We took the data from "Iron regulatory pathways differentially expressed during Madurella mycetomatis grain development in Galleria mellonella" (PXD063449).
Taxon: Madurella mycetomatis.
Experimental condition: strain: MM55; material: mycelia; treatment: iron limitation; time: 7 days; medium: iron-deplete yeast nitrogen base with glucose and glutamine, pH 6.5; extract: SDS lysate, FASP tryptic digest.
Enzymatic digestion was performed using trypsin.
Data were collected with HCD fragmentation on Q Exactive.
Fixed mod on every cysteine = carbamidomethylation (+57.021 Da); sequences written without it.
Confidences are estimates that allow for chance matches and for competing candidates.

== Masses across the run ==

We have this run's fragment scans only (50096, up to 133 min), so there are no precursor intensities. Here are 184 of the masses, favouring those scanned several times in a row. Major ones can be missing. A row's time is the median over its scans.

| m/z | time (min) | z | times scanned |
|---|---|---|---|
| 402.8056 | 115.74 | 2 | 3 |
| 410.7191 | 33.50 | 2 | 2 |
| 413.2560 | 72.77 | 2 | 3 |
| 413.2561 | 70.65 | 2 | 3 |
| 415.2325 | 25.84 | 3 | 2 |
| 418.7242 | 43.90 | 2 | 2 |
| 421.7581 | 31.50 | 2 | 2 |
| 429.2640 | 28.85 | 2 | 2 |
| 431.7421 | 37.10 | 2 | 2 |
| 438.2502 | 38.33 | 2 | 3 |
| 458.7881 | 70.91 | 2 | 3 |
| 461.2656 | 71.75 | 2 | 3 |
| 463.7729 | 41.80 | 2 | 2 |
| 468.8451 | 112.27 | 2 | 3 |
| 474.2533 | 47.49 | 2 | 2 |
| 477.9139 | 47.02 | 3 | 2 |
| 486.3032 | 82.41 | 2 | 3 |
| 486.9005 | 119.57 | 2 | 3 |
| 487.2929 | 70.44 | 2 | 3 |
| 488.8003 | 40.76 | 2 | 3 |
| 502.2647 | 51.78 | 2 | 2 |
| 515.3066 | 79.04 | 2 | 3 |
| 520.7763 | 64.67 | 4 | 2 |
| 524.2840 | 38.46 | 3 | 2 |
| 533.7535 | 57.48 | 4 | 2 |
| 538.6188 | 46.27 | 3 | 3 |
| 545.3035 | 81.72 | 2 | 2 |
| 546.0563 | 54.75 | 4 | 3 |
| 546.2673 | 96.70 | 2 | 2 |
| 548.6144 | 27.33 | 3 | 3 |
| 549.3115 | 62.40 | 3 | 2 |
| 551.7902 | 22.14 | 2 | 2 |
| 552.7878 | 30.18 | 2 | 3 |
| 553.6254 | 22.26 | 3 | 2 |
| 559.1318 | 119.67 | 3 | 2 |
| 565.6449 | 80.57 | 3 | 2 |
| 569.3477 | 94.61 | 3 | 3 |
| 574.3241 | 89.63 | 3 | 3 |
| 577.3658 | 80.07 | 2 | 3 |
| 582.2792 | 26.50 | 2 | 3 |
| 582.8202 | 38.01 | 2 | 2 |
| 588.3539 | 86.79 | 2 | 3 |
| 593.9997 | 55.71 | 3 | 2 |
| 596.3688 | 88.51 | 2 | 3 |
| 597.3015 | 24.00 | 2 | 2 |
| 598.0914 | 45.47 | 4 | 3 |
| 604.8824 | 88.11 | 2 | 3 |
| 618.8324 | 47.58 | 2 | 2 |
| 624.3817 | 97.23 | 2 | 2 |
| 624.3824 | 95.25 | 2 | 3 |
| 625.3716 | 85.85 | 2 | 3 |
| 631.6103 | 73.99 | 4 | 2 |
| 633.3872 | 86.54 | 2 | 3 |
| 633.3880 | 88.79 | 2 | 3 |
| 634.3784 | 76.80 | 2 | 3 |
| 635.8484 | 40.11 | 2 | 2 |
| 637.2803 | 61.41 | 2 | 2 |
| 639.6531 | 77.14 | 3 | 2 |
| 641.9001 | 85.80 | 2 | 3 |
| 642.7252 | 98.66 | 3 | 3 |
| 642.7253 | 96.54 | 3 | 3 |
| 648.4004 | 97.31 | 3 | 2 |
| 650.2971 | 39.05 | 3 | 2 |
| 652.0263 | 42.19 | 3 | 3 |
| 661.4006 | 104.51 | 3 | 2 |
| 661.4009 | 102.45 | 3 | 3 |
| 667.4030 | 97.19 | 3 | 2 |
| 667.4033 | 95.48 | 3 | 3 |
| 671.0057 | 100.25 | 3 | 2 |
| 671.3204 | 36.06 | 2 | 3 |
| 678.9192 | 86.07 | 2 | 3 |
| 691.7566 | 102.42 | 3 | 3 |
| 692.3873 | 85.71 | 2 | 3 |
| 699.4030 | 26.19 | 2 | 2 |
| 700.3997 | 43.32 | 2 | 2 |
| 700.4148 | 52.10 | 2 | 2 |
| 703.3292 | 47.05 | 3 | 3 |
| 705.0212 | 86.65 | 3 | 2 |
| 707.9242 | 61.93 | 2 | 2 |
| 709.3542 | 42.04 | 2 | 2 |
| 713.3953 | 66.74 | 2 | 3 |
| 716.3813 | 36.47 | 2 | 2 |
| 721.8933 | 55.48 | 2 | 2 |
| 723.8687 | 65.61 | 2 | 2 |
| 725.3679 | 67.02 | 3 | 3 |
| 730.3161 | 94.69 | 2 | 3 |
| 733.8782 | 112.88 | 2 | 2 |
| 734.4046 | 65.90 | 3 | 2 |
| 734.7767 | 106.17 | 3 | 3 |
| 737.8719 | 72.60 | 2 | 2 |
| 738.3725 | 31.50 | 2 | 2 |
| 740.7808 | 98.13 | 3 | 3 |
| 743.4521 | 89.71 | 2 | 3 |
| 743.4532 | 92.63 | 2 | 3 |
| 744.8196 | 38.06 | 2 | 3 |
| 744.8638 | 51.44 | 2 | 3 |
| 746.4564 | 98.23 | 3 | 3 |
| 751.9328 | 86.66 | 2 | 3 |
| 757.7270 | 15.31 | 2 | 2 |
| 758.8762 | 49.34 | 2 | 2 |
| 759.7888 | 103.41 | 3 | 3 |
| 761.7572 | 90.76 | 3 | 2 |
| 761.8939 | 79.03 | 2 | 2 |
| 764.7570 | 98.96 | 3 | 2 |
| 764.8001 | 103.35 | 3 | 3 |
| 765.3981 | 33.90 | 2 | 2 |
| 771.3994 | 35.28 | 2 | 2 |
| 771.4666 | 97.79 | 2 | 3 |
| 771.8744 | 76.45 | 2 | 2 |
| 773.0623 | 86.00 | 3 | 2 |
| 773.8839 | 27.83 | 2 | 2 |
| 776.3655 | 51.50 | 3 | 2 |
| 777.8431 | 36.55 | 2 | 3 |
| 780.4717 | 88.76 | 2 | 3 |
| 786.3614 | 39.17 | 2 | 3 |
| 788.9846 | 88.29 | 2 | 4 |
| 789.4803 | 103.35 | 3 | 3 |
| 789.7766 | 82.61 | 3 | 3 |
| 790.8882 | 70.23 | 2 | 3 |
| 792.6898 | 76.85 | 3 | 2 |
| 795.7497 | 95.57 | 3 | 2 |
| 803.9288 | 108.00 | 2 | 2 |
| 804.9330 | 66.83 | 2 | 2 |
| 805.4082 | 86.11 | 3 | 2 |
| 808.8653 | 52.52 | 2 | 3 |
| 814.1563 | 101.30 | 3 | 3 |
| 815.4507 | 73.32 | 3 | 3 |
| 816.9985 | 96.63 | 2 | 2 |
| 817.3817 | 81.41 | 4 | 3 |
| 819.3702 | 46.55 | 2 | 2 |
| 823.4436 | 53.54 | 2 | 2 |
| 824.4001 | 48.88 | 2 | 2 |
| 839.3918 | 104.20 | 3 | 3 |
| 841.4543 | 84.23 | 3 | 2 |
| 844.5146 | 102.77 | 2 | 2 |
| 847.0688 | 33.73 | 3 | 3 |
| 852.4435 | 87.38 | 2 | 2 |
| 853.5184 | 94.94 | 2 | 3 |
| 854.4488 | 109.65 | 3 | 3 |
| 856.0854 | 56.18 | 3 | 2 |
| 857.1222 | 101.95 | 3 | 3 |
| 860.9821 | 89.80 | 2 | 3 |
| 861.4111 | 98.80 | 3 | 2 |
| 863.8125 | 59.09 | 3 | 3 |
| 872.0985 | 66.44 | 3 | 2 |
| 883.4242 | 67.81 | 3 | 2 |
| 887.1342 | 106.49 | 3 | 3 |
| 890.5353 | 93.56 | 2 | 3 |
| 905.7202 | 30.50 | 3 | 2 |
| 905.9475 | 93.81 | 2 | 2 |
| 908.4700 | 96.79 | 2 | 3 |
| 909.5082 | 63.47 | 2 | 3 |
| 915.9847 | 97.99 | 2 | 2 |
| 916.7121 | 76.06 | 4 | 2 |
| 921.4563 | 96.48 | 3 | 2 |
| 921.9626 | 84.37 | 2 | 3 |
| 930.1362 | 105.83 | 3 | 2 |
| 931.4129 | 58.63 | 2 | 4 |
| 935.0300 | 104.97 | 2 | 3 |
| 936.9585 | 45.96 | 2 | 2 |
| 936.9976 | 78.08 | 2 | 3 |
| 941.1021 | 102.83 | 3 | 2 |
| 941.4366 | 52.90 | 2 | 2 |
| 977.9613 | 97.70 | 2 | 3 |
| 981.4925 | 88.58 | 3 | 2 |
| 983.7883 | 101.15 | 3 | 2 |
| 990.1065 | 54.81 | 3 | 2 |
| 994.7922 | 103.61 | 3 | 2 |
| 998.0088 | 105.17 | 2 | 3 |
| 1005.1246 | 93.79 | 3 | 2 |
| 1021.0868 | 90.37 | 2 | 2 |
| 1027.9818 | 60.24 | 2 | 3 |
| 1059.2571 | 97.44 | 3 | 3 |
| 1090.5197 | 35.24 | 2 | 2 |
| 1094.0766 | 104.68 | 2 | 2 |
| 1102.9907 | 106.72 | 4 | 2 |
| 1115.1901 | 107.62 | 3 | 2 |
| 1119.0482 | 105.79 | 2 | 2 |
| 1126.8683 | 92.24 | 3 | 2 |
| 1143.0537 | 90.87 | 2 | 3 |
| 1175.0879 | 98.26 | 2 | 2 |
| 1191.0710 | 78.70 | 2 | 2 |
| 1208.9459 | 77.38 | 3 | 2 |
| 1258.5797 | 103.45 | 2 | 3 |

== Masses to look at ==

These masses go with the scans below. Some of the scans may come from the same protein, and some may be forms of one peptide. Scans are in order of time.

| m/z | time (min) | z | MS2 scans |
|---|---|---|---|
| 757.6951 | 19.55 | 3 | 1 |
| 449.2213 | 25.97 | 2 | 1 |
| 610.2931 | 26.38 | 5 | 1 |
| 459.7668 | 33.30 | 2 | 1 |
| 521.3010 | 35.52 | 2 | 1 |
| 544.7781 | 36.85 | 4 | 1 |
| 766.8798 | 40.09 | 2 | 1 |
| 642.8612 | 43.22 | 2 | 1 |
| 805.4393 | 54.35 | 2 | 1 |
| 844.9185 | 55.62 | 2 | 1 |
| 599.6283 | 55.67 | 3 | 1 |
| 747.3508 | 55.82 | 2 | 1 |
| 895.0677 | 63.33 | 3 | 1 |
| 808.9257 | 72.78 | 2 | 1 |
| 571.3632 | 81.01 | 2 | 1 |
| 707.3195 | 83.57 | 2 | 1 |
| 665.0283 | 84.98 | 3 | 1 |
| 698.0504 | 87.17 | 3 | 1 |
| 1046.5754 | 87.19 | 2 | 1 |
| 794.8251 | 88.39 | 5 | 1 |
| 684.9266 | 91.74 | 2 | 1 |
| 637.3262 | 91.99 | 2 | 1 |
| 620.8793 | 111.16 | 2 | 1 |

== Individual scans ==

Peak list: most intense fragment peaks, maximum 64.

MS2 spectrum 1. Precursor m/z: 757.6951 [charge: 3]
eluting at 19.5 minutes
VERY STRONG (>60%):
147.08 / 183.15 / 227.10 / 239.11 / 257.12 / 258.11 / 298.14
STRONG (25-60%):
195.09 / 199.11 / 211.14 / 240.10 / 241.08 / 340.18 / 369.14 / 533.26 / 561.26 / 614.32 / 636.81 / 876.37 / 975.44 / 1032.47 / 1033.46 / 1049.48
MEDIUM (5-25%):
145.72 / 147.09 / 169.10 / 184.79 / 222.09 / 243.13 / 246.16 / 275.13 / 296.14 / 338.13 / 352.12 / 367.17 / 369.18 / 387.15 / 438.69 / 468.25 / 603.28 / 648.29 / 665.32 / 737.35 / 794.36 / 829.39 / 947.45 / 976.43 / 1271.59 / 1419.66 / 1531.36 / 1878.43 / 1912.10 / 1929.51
Fragment matches: 147.08: y1; 275.13: y2; 614.32: y5; 239.11: b2; 296.14: b3; 367.17: b4; 561.26: b6; 648.29: b7; 876.37: b9; 438.69: b9^2; 975.44: b10; 1032.47: b11; 829.39: b17^2; 257.12: y2-H2O; 258.11: y2-NH3; 387.15: y3-NH3; 1271.59: b13-H2O; 947.45: a10; 298.14: internal-PEA; 340.18: internal-PIE; 369.18: internal-PEAA; 1033.46: b11 isotope
Candidate: THGAGHSNNVGKEPEAAPIEQQ, very strong, 99%

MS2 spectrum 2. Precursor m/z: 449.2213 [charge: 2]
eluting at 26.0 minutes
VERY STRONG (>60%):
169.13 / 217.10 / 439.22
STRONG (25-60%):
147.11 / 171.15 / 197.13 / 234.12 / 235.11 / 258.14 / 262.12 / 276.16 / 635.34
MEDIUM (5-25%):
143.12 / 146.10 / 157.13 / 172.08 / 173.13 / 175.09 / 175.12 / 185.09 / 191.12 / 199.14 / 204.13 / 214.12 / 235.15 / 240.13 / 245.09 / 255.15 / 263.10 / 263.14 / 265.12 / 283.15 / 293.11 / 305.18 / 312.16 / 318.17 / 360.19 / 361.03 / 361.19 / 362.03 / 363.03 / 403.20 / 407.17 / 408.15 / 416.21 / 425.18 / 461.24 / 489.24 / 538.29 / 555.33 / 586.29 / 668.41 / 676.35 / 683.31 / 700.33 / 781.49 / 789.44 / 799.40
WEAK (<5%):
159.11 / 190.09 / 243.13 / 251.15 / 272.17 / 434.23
Fragment matches: 147.11: y1; 276.16: y2; 439.22: y3; 538.29: y4; 635.34: y5; 318.17: y5^2; 263.10: b2; 258.14: y2-H2O; 245.09: b2-H2O; 235.11: a2; 312.16: internal-DPV; 360.19: internal-PVY; 489.24: internal-PVYE
Candidate: FDPVYEK, very strong, 99%

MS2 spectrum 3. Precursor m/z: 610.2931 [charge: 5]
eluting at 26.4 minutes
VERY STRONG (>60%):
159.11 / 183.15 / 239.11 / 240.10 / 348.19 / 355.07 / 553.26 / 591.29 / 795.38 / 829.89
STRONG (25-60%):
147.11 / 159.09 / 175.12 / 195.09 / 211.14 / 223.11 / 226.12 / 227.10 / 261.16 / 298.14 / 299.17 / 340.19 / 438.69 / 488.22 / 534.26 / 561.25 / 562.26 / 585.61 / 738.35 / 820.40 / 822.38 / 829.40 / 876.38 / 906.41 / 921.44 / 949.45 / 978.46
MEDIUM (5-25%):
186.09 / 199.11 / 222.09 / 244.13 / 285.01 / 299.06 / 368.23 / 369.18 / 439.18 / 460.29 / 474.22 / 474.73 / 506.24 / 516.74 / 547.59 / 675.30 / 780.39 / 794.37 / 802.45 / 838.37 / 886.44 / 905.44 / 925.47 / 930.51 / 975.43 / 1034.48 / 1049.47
Against scan 1, the neutral mass is about 776.37 Da heavier. The peaks in common include scan 1's b2, b6, b9, b9^2, b10 and b17^2.
Fragment matches: 147.11: y1; 261.16: y2; 348.19: y3; 534.26: y4; 591.29: y5; 738.35: y6; 795.38: y7; 239.11: b2; 561.25: b6; 876.38: b9; 438.69: b9^2; 975.43: b10; 488.22: b10^2; 516.74: b11^2; 829.40: b17^2; 553.26: b17^3; 585.61: b18^3; 244.13: y2-NH3; 905.44: y8-H2O; 906.41: y8-NH3; 1034.48: y9-NH3; 183.15: internal-PI-CO; 186.09: internal-QG; 195.09: internal-HG; 199.11: internal-EP-CO; 211.14: internal-PI; 227.10: internal-EP; 298.14: internal-PEA; 340.19: internal-PIE; 369.18: internal-PEAA; 159.09: imm(W)
Candidate: THGAGHSNNVGKEPEAAPIEQQGFGWSNK, very strong, 99%

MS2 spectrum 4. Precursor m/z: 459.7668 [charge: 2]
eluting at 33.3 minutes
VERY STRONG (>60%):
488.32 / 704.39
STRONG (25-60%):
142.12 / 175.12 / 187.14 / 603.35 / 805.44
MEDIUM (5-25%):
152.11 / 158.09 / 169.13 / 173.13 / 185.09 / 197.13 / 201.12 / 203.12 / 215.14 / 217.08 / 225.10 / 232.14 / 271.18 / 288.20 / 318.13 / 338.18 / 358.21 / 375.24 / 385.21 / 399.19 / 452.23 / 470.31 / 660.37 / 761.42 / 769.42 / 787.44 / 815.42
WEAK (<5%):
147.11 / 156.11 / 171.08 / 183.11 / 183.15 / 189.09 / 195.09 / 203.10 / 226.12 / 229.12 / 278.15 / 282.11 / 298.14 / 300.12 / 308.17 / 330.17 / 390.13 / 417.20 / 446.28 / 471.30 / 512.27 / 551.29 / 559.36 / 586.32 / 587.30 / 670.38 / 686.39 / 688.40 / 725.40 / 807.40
Fragment matches: 175.12: y1; 288.20: y2; 375.24: y3; 488.32: y4; 603.35: y5; 704.39: y6; 805.44: y7; 215.14: b2; 158.09: y1-NH3; 271.18: y2-NH3; 358.21: y3-NH3; 470.31: y4-H2O; 471.30: y4-NH3; 586.32: y5-NH3; 686.39: y6-H2O; 787.44: y7-H2O; 197.13: b2-H2O; 187.14: a2; 173.13: internal-LS-CO; 183.11: internal-LS-H2O; 185.09: internal-TT-H2O; 189.09: internal-TD-CO; 201.12: internal-LS; 203.10: internal-TT; 217.08: internal-TD; 229.12: internal-DL; 300.12: internal-TTD-H2O; 318.13: internal-TTD; 330.17: internal-TDL; 417.20: internal-TDLS
Candidate: LTTDLSLR, very strong, 99%

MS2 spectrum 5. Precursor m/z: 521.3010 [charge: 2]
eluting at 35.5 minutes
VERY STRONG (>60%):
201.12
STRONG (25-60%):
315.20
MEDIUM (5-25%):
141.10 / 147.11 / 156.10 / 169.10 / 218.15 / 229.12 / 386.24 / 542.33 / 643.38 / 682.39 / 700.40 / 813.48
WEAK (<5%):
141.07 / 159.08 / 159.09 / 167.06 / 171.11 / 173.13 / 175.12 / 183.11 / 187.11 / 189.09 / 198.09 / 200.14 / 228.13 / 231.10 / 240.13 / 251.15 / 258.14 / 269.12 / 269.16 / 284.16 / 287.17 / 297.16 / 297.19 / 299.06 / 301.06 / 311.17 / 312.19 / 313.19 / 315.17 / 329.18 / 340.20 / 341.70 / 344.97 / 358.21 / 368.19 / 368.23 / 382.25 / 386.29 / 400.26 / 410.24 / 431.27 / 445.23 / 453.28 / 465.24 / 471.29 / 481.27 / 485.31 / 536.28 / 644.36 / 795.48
Fragment matches: 147.11: y1; 218.15: y2; 315.20: y3; 386.24: y4; 485.31: y5; 542.33: y6; 643.38: y7; 700.40: y8; 813.48: y9; 229.12: b2; 200.14: y2-H2O; 297.19: y3-H2O; 368.23: y4-H2O; 313.19: y7-H2O^2; 682.39: y8-H2O; 341.70: y8-H2O^2; 795.48: y9-H2O; 201.12: a2; 141.07: internal-GT-H2O; 141.10: internal-AP-CO; 159.08: internal-GT; 169.10: internal-AP; 171.11: internal-LG; 228.13: internal-GVA; 240.13: internal-APA; 258.14: internal-TGV; 315.17: internal-GTGV; 329.18: internal-LGTG
Candidate: DILGTGVAPAK, very strong, 99%

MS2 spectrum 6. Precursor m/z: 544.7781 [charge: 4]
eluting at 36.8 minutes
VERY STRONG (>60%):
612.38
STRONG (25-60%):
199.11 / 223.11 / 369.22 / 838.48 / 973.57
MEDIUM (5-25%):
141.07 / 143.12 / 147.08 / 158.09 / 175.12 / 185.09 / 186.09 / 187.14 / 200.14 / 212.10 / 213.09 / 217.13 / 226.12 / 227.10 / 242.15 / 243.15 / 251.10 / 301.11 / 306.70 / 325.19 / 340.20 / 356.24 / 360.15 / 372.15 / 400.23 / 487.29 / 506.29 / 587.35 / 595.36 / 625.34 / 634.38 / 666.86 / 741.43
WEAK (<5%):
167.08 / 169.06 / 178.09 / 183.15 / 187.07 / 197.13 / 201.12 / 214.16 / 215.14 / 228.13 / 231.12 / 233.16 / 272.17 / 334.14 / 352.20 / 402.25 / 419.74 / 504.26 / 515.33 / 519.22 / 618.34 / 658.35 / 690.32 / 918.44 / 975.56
Fragment matches: 175.12: y1; 272.17: y2; 369.22: y3; 506.29: y4; 634.38: y5; 973.57: y8; 487.29: y8^2; 618.34: y10^2; 666.86: y11^2; 186.09: b2; 301.11: b3; 372.15: b4; 519.22: b5; 352.20: y3-NH3; 658.35: y11-NH3^2; 169.06: b2-NH3; 158.09: a2; 334.14: internal-DAF; 340.20: internal-PNK; 360.15: internal-DPF
Candidate: NADAFIPDPFDPNKKHPPR, very strong, 99%

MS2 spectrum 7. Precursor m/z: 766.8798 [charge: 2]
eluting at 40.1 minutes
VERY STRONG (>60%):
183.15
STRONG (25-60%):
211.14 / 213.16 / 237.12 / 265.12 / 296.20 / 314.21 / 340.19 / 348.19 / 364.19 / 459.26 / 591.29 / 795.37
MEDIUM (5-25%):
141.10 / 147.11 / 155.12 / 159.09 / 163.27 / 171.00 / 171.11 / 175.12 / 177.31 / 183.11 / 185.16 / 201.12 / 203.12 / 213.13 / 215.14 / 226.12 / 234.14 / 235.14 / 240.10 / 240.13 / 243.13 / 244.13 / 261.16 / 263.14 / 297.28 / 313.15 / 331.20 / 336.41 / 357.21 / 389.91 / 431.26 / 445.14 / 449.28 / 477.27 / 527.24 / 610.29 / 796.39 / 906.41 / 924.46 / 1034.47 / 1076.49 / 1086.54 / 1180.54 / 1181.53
Against scan 3, the neutral mass is about 1514.68 Da lighter. Recurring here: scan 3's y1, y2, y3, y5 and y7.
Fragment matches: 147.11: y1; 261.16: y2; 348.19: y3; 591.29: y5; 795.37: y7; 1180.54: y10; 240.13: b3; 244.13: y2-NH3; 906.41: y8-NH3; 1034.47: y9-NH3; 924.46: b9-H2O; 340.19: internal-PIE; 159.09: imm(W)
Candidate: AAPIEQQGFGWSNK, very strong, 99%

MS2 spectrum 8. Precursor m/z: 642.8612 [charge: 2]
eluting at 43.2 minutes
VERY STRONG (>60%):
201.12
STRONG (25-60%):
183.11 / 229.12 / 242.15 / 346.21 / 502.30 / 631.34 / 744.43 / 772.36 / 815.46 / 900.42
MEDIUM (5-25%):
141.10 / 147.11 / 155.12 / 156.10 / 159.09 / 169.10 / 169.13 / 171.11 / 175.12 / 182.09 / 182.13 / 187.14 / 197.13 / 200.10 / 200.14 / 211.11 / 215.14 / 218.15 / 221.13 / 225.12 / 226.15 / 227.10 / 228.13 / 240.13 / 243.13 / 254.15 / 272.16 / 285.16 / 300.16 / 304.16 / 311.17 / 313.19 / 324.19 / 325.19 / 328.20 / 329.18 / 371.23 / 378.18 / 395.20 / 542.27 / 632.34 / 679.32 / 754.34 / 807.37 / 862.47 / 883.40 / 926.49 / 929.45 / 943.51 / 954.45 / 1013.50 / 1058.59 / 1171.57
Fragment matches: 147.11: y1; 218.15: y2; 346.21: y3; 502.30: y5; 631.34: y6; 744.43: y7; 815.46: y8; 943.51: y9; 229.12: b2; 200.14: y2-H2O; 328.20: y3-H2O; 329.18: y3-NH3; 926.49: y9-NH3; 211.11: b2-H2O; 324.19: b3-H2O; 201.12: a2; 285.16: internal-GVQ; 300.16: internal-LEG; 313.19: internal-LQA
Candidate: EVLQALEGVQAK, very strong, 99%

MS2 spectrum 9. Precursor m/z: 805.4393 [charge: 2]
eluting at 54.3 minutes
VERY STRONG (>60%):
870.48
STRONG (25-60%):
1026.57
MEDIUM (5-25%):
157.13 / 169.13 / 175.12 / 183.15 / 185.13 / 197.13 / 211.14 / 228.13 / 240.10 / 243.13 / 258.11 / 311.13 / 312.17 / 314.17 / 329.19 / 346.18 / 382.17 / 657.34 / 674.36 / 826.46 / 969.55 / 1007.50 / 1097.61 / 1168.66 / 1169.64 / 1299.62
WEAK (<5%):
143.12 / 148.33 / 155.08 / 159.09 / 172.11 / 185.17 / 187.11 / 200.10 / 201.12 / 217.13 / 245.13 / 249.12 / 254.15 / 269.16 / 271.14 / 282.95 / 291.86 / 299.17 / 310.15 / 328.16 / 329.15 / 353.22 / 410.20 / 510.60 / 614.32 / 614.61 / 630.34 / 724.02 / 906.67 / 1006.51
Fragment matches: 175.12: y1; 329.19: y3; 674.36: y6; 870.48: y8; 969.55: y9; 1026.57: y10; 1097.61: y11; 1168.66: y12; 185.13: b2; 314.17: b3; 312.17: y3-NH3; 657.34: y6-NH3; 157.13: a2; 155.08: internal-PG; 169.13: internal-VP-CO; 172.11: internal-QA-CO; 197.13: internal-VP; 200.10: internal-QA; 217.13: internal-PF-CO; 228.13: internal-AGV; 240.10: internal-EQ-H2O; 243.13: internal-LE; 245.13: internal-PF; 249.12: internal-FT; 254.15: internal-GVP; 258.11: internal-EQ; 271.14: internal-QAA; 299.17: internal-AAGV; 311.13: internal-EQA-H2O; 328.16: internal-PFT-H2O; 329.15: internal-EQA; 346.18: internal-PFT; 353.22: internal-GVPV
Candidate: ALEQAAGVPVPFTPGR, very strong, 99%

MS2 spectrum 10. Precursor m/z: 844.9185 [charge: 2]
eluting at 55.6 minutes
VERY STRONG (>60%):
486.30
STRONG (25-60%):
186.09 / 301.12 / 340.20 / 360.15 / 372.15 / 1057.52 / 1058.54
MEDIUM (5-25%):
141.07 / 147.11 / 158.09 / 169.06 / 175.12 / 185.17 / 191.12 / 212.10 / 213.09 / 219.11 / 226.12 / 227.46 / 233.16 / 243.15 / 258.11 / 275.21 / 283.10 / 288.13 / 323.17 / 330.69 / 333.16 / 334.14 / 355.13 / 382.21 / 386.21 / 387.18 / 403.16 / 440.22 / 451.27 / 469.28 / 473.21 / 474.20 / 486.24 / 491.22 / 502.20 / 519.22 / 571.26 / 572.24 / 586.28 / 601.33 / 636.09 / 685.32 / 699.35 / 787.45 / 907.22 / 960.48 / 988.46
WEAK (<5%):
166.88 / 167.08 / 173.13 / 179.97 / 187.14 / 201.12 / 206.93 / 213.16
Relative to scan 6, the neutral mass is about 487.26 Da lighter. Recurring here: that scan's b2, b3, b4 and b5. Moved by the same mass: scan 6's y5 to 147.11 (y1 here), y8 to 486.30 (y4 here).
Fragment matches: 147.11: y1; 275.21: y2; 486.30: y4; 601.33: y5; 960.48: y8; 1057.52: y9; 186.09: b2; 301.12: b3; 372.15: b4; 519.22: b5; 469.28: y4-NH3; 169.06: b2-NH3; 283.10: b3-H2O; 355.13: b4-NH3; 502.20: b5-NH3; 158.09: a2; 491.22: a5; 191.12: internal-AF-CO; 212.10: internal-PN; 213.09: internal-PD; 219.11: internal-AF; 243.15: internal-NK; 258.11: internal-ADA; 334.14: internal-DAF; 340.20: internal-PNK; 360.15: internal-DPF; 474.20: internal-FDPN; 699.35: internal-PFDPNK
Candidate: NADAFIPDPFDPNKK, very strong, 99%

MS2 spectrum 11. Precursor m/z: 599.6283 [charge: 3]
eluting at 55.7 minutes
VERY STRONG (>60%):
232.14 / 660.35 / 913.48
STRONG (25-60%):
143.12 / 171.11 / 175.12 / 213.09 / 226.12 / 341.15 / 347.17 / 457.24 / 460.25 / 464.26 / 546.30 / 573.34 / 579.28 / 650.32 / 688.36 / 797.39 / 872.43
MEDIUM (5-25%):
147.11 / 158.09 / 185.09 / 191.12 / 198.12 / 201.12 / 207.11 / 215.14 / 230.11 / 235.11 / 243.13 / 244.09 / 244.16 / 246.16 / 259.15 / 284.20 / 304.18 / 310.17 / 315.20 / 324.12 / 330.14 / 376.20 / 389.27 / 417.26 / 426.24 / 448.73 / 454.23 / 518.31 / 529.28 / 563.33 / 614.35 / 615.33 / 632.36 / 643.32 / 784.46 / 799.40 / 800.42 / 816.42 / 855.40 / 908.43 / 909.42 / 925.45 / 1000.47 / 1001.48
Fragment matches: 175.12: y1; 246.16: y2; 464.26: y4; 579.28: y5; 650.32: y6; 797.39: y7; 925.45: y8; 304.18: b2; 417.26: b3; 546.30: b4; 660.35: b5; 872.43: b7; 1000.47: b8; 158.09: y1-NH3; 376.20: y3-NH3; 908.43: y8-NH3; 454.23: y8-H2O^2; 529.28: b4-NH3; 643.32: b5-NH3; 855.40: b7-NH3; 389.27: a3; 518.31: a4; 632.36: a5; 341.15: internal-ENP
Candidate: RFLENPDQFADAFAR, very strong, 99%
Likely also present: GLIEVAAEVAPK/2 at m/z 598.85, with 147.11: y1; 171.11: b2; 244.16: y2; 284.20: b3; 315.20: y3; 614.35: y6; 784.46: y8

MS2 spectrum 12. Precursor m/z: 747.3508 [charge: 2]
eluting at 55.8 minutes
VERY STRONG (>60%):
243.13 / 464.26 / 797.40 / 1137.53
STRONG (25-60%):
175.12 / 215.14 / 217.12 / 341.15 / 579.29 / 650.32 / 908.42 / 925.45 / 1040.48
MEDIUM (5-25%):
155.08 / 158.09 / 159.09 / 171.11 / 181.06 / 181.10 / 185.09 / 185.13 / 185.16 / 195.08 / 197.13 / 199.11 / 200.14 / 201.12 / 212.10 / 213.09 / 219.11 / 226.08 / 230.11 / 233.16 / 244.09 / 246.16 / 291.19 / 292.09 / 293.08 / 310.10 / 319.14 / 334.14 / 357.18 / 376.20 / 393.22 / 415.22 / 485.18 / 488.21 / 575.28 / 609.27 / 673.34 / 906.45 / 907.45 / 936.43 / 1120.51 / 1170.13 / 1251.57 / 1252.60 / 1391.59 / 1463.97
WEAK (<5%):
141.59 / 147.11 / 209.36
Against scan 11, this peptide measures about 303.18 Da lighter. The peaks in common include that scan's y1, y2, y4, y5, y6, y7 and y8. Shifted by that mass: that scan's b4 to 243.13 (b2 here), b5 to 357.18 (b3 here).
Fragment matches: 175.12: y1; 246.16: y2; 393.22: y3; 464.26: y4; 579.29: y5; 650.32: y6; 797.40: y7; 925.45: y8; 1040.48: y9; 1137.53: y10; 1251.57: y11; 243.13: b2; 357.18: b3; 158.09: y1-NH3; 376.20: y3-NH3; 907.45: y8-H2O; 908.42: y8-NH3; 1120.51: y10-NH3; 215.14: a2; 185.09: internal-PD-CO; 212.10: internal-NP; 213.09: internal-PD; 219.11: internal-FA; 226.08: internal-EN-H2O; 244.09: internal-EN; 334.14: internal-FAD; 341.15: internal-ENP; 488.21: internal-PDQF
Candidate: LENPDQFADAFAR, very strong, 99%

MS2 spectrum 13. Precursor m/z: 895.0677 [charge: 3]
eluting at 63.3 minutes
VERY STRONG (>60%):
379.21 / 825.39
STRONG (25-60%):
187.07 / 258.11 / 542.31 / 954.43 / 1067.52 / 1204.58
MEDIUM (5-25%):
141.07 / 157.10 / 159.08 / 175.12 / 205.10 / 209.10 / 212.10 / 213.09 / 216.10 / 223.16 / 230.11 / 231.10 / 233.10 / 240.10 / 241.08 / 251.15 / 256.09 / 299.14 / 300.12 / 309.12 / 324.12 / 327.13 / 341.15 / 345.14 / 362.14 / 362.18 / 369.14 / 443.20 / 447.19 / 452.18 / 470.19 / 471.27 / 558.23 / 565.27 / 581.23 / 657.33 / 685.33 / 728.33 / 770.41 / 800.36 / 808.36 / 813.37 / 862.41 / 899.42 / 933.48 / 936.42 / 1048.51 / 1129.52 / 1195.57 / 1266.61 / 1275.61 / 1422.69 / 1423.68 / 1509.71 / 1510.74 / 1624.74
Fragment matches: 175.12: y1; 379.21: y3; 565.27: y5; 728.33: y6; 825.39: y7; 954.43: y8; 1067.52: y9; 1204.58: y10; 1275.61: y11; 1422.69: y12; 1509.71: y13; 1624.74: y14; 862.41: y15^2; 187.07: b2; 258.11: b3; 345.14: b4; 362.18: y3-NH3; 808.36: y7-NH3; 936.42: y8-H2O; 240.10: b3-H2O; 327.13: b4-H2O; 159.08: a2; 230.11: a3; 209.10: internal-AH; 213.09: internal-TE-H2O; 216.10: internal-SQ; 223.16: internal-HL-CO; 231.10: internal-TE; 251.15: internal-HL; 443.20: internal-SFAH; 447.19: internal-PYAD; 1423.68: y12 isotope
Candidate: ADASQEQTEVDSFAHLEPYADGFR, very strong, 99%

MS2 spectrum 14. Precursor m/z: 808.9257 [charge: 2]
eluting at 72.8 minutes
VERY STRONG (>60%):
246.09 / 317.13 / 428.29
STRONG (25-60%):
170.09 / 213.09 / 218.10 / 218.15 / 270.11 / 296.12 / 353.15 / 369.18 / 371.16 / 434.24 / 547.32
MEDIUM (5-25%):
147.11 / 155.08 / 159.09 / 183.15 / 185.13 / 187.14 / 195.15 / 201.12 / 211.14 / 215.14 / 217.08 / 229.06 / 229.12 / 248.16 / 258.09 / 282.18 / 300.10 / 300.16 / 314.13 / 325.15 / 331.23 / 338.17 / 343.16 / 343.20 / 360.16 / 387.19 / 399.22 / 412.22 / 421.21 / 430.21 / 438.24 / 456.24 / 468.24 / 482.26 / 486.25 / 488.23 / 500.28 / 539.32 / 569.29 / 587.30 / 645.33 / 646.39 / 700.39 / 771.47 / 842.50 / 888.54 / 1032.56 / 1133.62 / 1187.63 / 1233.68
Fragment matches: 147.11: y1; 248.16: y2; 434.24: y3; 547.32: y4; 646.39: y5; 1133.62: y10; 155.08: b2; 270.11: b3; 371.16: b4; 353.15: b4-H2O; 343.16: a4; 296.12: internal-PDT-H2O; 300.16: internal-GLE; 314.13: internal-PDT; 387.19: internal-SGLE; 399.22: internal-GLEV; 159.09: imm(W)
Candidate: GPDTITSGLEVIWTK, strong, 90%

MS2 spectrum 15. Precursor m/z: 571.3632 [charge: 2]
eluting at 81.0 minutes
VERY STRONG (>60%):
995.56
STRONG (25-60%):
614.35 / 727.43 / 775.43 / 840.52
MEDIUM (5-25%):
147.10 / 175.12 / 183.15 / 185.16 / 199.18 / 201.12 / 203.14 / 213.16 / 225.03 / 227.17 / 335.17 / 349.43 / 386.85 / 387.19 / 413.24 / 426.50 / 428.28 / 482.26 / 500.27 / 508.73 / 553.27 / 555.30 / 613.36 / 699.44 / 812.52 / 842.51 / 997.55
Fragment matches: 203.14: y2; 428.28: b4; 614.35: b6; 727.43: b7; 840.52: b8; 699.44: a7; 812.52: a8; 387.19: internal-SLAD; 413.24: internal-LADL
Candidate: KVSLADLIVLA, very strong, 99%

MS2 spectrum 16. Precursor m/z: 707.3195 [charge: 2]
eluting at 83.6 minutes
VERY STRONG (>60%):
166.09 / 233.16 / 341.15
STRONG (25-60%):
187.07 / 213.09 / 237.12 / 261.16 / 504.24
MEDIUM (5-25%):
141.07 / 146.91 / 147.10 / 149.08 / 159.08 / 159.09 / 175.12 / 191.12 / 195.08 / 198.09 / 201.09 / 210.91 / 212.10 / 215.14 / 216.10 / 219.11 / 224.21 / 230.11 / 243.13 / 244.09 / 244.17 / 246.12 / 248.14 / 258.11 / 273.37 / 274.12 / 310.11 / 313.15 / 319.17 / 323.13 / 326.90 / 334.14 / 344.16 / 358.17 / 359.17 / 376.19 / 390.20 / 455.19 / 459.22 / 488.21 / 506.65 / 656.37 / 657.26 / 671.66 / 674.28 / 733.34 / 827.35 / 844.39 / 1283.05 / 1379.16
Fragment matches: 166.09: y1; 237.12: y2; 261.16: b2; 390.20: b3; 504.24: b4; 844.39: b7; 219.11: y2-H2O; 334.14: y3-H2O; 827.35: b7-NH3; 233.16: a2; 258.11: internal-ADA; 323.13: internal-ENP-H2O; 341.15: internal-ENP; 455.19: internal-NPDQ; 488.21: internal-PDQF; 674.28: internal-PDQFAD
Candidate: FLENPDQFADAF, very strong, 99%

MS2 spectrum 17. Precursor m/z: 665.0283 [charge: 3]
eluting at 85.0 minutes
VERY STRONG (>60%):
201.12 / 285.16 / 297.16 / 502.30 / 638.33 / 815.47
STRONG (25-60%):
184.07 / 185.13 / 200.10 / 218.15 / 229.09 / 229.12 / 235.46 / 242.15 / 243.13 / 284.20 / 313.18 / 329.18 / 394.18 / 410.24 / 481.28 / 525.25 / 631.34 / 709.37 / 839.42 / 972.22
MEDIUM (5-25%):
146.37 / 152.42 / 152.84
Relative to scan 8, the neutral mass is about 708.36 Da heavier. Recurring here: that scan's y2, y5, y6 and y8.
Fragment matches: 218.15: y2; 502.30: y5; 631.34: y6; 815.47: y8; 229.09: b2; 525.25: b5; 638.33: b6; 201.12: y2-NH3; 329.18: y3-NH3; 285.16: internal-GVQ; 297.16: internal-PAQ; 410.24: internal-PAQL; 481.28: internal-PAQLA
Candidate: NNPAQLAEVLQALEGVQAK, strong, 90%

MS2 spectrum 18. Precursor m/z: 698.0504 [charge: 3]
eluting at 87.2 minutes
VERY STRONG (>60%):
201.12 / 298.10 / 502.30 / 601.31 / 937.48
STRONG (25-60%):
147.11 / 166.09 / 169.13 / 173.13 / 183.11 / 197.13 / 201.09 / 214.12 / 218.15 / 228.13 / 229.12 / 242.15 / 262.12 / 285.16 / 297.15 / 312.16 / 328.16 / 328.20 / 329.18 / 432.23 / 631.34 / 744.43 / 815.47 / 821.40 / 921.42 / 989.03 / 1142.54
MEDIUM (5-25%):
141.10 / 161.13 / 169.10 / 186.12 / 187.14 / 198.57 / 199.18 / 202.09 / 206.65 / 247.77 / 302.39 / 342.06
Compared with scan 17, this peptide measures about 99.07 Da heavier. The peaks in common include scan 17's y2, y5, y6 and y8. Moved by the same mass: scan 17's b2 to 328.16 (b3 here).
Fragment matches: 147.11: y1; 218.15: y2; 502.30: y5; 631.34: y6; 744.43: y7; 815.47: y8; 214.12: b2; 328.16: b3; 937.48: b9; 201.12: y2-NH3; 328.20: y3-H2O; 329.18: y3-NH3; 186.12: a2; 285.16: internal-GVQ; 297.15: internal-PAQ
Candidate: VNNPAQLAEVLQALEGVQAK, strong, 90%

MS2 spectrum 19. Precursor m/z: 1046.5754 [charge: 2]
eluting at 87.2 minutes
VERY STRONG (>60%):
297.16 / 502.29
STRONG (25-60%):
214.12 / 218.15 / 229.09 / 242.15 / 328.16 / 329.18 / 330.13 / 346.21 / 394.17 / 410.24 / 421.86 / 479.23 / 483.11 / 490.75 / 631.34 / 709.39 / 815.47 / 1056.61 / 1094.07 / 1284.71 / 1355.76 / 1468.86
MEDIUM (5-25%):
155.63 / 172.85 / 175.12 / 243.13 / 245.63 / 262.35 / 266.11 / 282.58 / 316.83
Same neutral mass as scan 18, in a different charge state and at about the same time. Shared peaks include that scan's b2, b3, y2, y5, y6 and y8.
Fragment matches: 218.15: y2; 346.21: y3; 502.29: y5; 631.34: y6; 815.47: y8; 1056.61: y10; 1284.71: y12; 1355.76: y13; 1468.86: y14; 214.12: b2; 328.16: b3; 329.18: y3-NH3; 479.23: b5-NH3; 229.09: internal-NN; 242.15: internal-QL; 297.16: internal-PAQ; 410.24: internal-PAQL
Candidate: VNNPAQLAEVLQALEGVQAK, very strong, 99%

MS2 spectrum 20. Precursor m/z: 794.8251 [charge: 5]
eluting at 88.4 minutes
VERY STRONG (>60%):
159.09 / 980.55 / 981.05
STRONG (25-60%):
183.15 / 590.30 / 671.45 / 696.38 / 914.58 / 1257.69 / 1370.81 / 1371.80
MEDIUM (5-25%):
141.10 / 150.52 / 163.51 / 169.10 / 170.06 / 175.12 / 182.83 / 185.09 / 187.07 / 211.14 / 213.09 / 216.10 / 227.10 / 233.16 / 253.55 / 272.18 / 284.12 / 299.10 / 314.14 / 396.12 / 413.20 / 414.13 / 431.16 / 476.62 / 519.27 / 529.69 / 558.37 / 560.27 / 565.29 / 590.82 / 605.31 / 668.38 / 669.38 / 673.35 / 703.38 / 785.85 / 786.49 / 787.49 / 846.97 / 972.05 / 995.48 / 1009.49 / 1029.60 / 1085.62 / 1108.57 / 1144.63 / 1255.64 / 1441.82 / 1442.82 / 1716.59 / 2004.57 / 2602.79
Fragment matches: 175.12: y1; 558.37: y5; 671.45: y6; 786.49: y7; 914.58: y8; 1029.60: y9; 1144.63: y10; 1257.69: y11; 1370.81: y12; 1441.82: y13; 846.97: y15^2; 980.55: y18^2; 1085.62: y20^2; 696.38: b6; 1009.49: b9; 1108.57: b10; 1255.64: b11; 972.05: y18-NH3^2; 565.29: b5-H2O; 272.18: a2; 668.38: a6; 141.10: internal-PA-CO; 169.10: internal-PA; 183.15: internal-IP-CO; 185.09: internal-PS; 211.14: internal-IP; 213.09: internal-DP; 227.10: internal-PE; 284.12: internal-GPE; 314.14: internal-PSE; 413.20: internal-PSEV; 431.16: internal-WED; 519.27: internal-PAVNH; 560.27: internal-PSEVF; 590.30: internal-PAVNHA; 673.35: internal-PSEVFI; 159.09: imm(W); 787.49: y7 isotope; 981.05: y18^2 isotope; 1442.82: y13 isotope
Candidate: WLGPEIPSEVFIWEDPIPAVNHAIIDDKDIAALKR picked at isotope +2, very strong, 99%

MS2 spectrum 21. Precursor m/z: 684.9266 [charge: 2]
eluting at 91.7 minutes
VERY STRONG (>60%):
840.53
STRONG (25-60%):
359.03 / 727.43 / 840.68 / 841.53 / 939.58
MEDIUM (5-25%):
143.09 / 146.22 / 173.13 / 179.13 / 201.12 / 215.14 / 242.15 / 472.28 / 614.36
Fragment matches: 727.43: b7; 840.53: b8; 939.58: b9; 173.13: internal-SL-CO; 201.12: internal-SL; 242.15: internal-LAG
Candidate: KVSLADLIVLAGVA, weak, 60%

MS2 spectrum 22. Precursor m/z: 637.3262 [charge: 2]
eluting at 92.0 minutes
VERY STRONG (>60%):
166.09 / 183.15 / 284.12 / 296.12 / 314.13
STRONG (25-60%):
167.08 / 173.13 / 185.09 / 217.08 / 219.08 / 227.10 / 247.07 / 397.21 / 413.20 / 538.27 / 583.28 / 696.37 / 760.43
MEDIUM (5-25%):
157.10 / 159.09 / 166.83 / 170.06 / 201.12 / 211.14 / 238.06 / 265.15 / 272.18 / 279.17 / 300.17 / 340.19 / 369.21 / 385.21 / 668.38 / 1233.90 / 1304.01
Fragment matches: 166.09: y1; 265.15: y2; 300.17: b2; 583.28: b5; 696.37: b6; 272.18: a2; 668.38: a6; 159.09: imm(W)
Candidate: WLGPEIPSEVF, very strong, 99%

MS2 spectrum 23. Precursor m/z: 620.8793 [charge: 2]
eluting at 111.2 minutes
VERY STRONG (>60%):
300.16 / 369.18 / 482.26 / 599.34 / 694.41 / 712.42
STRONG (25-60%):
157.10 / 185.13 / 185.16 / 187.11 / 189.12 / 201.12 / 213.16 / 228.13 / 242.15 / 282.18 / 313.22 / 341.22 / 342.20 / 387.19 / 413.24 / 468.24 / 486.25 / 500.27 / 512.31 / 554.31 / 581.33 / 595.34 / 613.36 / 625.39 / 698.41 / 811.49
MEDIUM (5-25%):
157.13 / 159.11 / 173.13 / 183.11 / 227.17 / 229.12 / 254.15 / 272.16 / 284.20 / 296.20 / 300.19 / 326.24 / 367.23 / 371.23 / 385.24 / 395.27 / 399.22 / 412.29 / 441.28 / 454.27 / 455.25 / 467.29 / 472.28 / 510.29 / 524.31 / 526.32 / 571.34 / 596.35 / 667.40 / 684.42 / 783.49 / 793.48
Fragment matches: 189.12: y2; 187.11: b2; 300.19: b3; 371.23: b4; 486.25: b5; 599.34: b6; 712.42: b7; 811.49: b8; 228.13: y3-H2O; 282.18: b3-H2O; 468.24: b5-H2O; 581.33: b6-H2O; 694.41: b7-H2O; 793.48: b8-H2O; 159.11: a2; 571.34: a6; 684.42: a7; 242.15: internal-LAG; 254.15: internal-SLA-H2O; 272.16: internal-SLA; 284.20: internal-VLA; 300.16: internal-LAD; 326.24: internal-LIV; 341.22: internal-VLAG; 342.20: internal-DLI; 387.19: internal-SLAD; 413.24: internal-LADL
Candidate: VSLADLIVLAGVA, very strong, 99%

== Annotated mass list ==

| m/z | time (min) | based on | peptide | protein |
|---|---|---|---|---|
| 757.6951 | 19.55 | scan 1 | THGAGHSNNVGKEPEAAPIEQQ | katG |
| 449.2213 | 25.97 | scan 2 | FDPVYEK | katG |
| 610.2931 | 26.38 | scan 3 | THGAGHSNNVGKEPEAAPIEQQGFGWSNK | katG |
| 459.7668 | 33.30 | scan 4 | LTTDLSLR | katG |
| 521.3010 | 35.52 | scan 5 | DILGTGVAPAK | katG |
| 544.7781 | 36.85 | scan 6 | NADAFIPDPFDPNKKHPPR | katG |
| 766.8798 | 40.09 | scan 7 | AAPIEQQGFGWSNK | katG |
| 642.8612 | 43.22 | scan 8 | EVLQALEGVQAK | katG |
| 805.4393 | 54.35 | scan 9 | ALEQAAGVPVPFTPGR | katG |
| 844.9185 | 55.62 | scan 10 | NADAFIPDPFDPNKK | katG |
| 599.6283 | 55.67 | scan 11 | RFLENPDQFADAFAR | katG |
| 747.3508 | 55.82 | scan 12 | LENPDQFADAFAR | katG |
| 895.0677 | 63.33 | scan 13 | ADASQEQTEVDSFAHLEPYADGFR | katG |
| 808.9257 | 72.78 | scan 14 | GPDTITSGLEVIWTK | katG |
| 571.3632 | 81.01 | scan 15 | KVSLADLIVLA | katG |
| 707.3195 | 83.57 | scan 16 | FLENPDQFADAF | katG |
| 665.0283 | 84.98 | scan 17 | NNPAQLAEVLQALEGVQAK | katG |
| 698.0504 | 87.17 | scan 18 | VNNPAQLAEVLQALEGVQAK | katG |
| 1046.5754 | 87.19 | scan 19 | VNNPAQLAEVLQALEGVQAK | katG |
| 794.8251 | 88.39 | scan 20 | WLGPEIPSEVFIWEDPIPAVNHAIIDDKDIAALKR picked at isotope +2 | katG |
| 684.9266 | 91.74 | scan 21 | KVSLADLIVLAGVA (uncertain) | katG, if the peptide is right |
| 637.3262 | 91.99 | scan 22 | WLGPEIPSEVF | katG |
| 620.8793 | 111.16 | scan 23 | VSLADLIVLAGVA | katG |

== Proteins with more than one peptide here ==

- Scans 1, 2, 3, 4, 5, 6, 7, 8, 9, 10, 11, 12, 13, 14, 15, 16, 17, 18, 19, 20, 22 and 23: 21 peptides of Catalase-peroxidase (katG, A0A175WC99). These scans cover residues 284-312, 318-332, 366-384, 386-400, 404-418, 434-479, 515-534 and 544-597 of its 753 residues. Scan 21 may belong here too.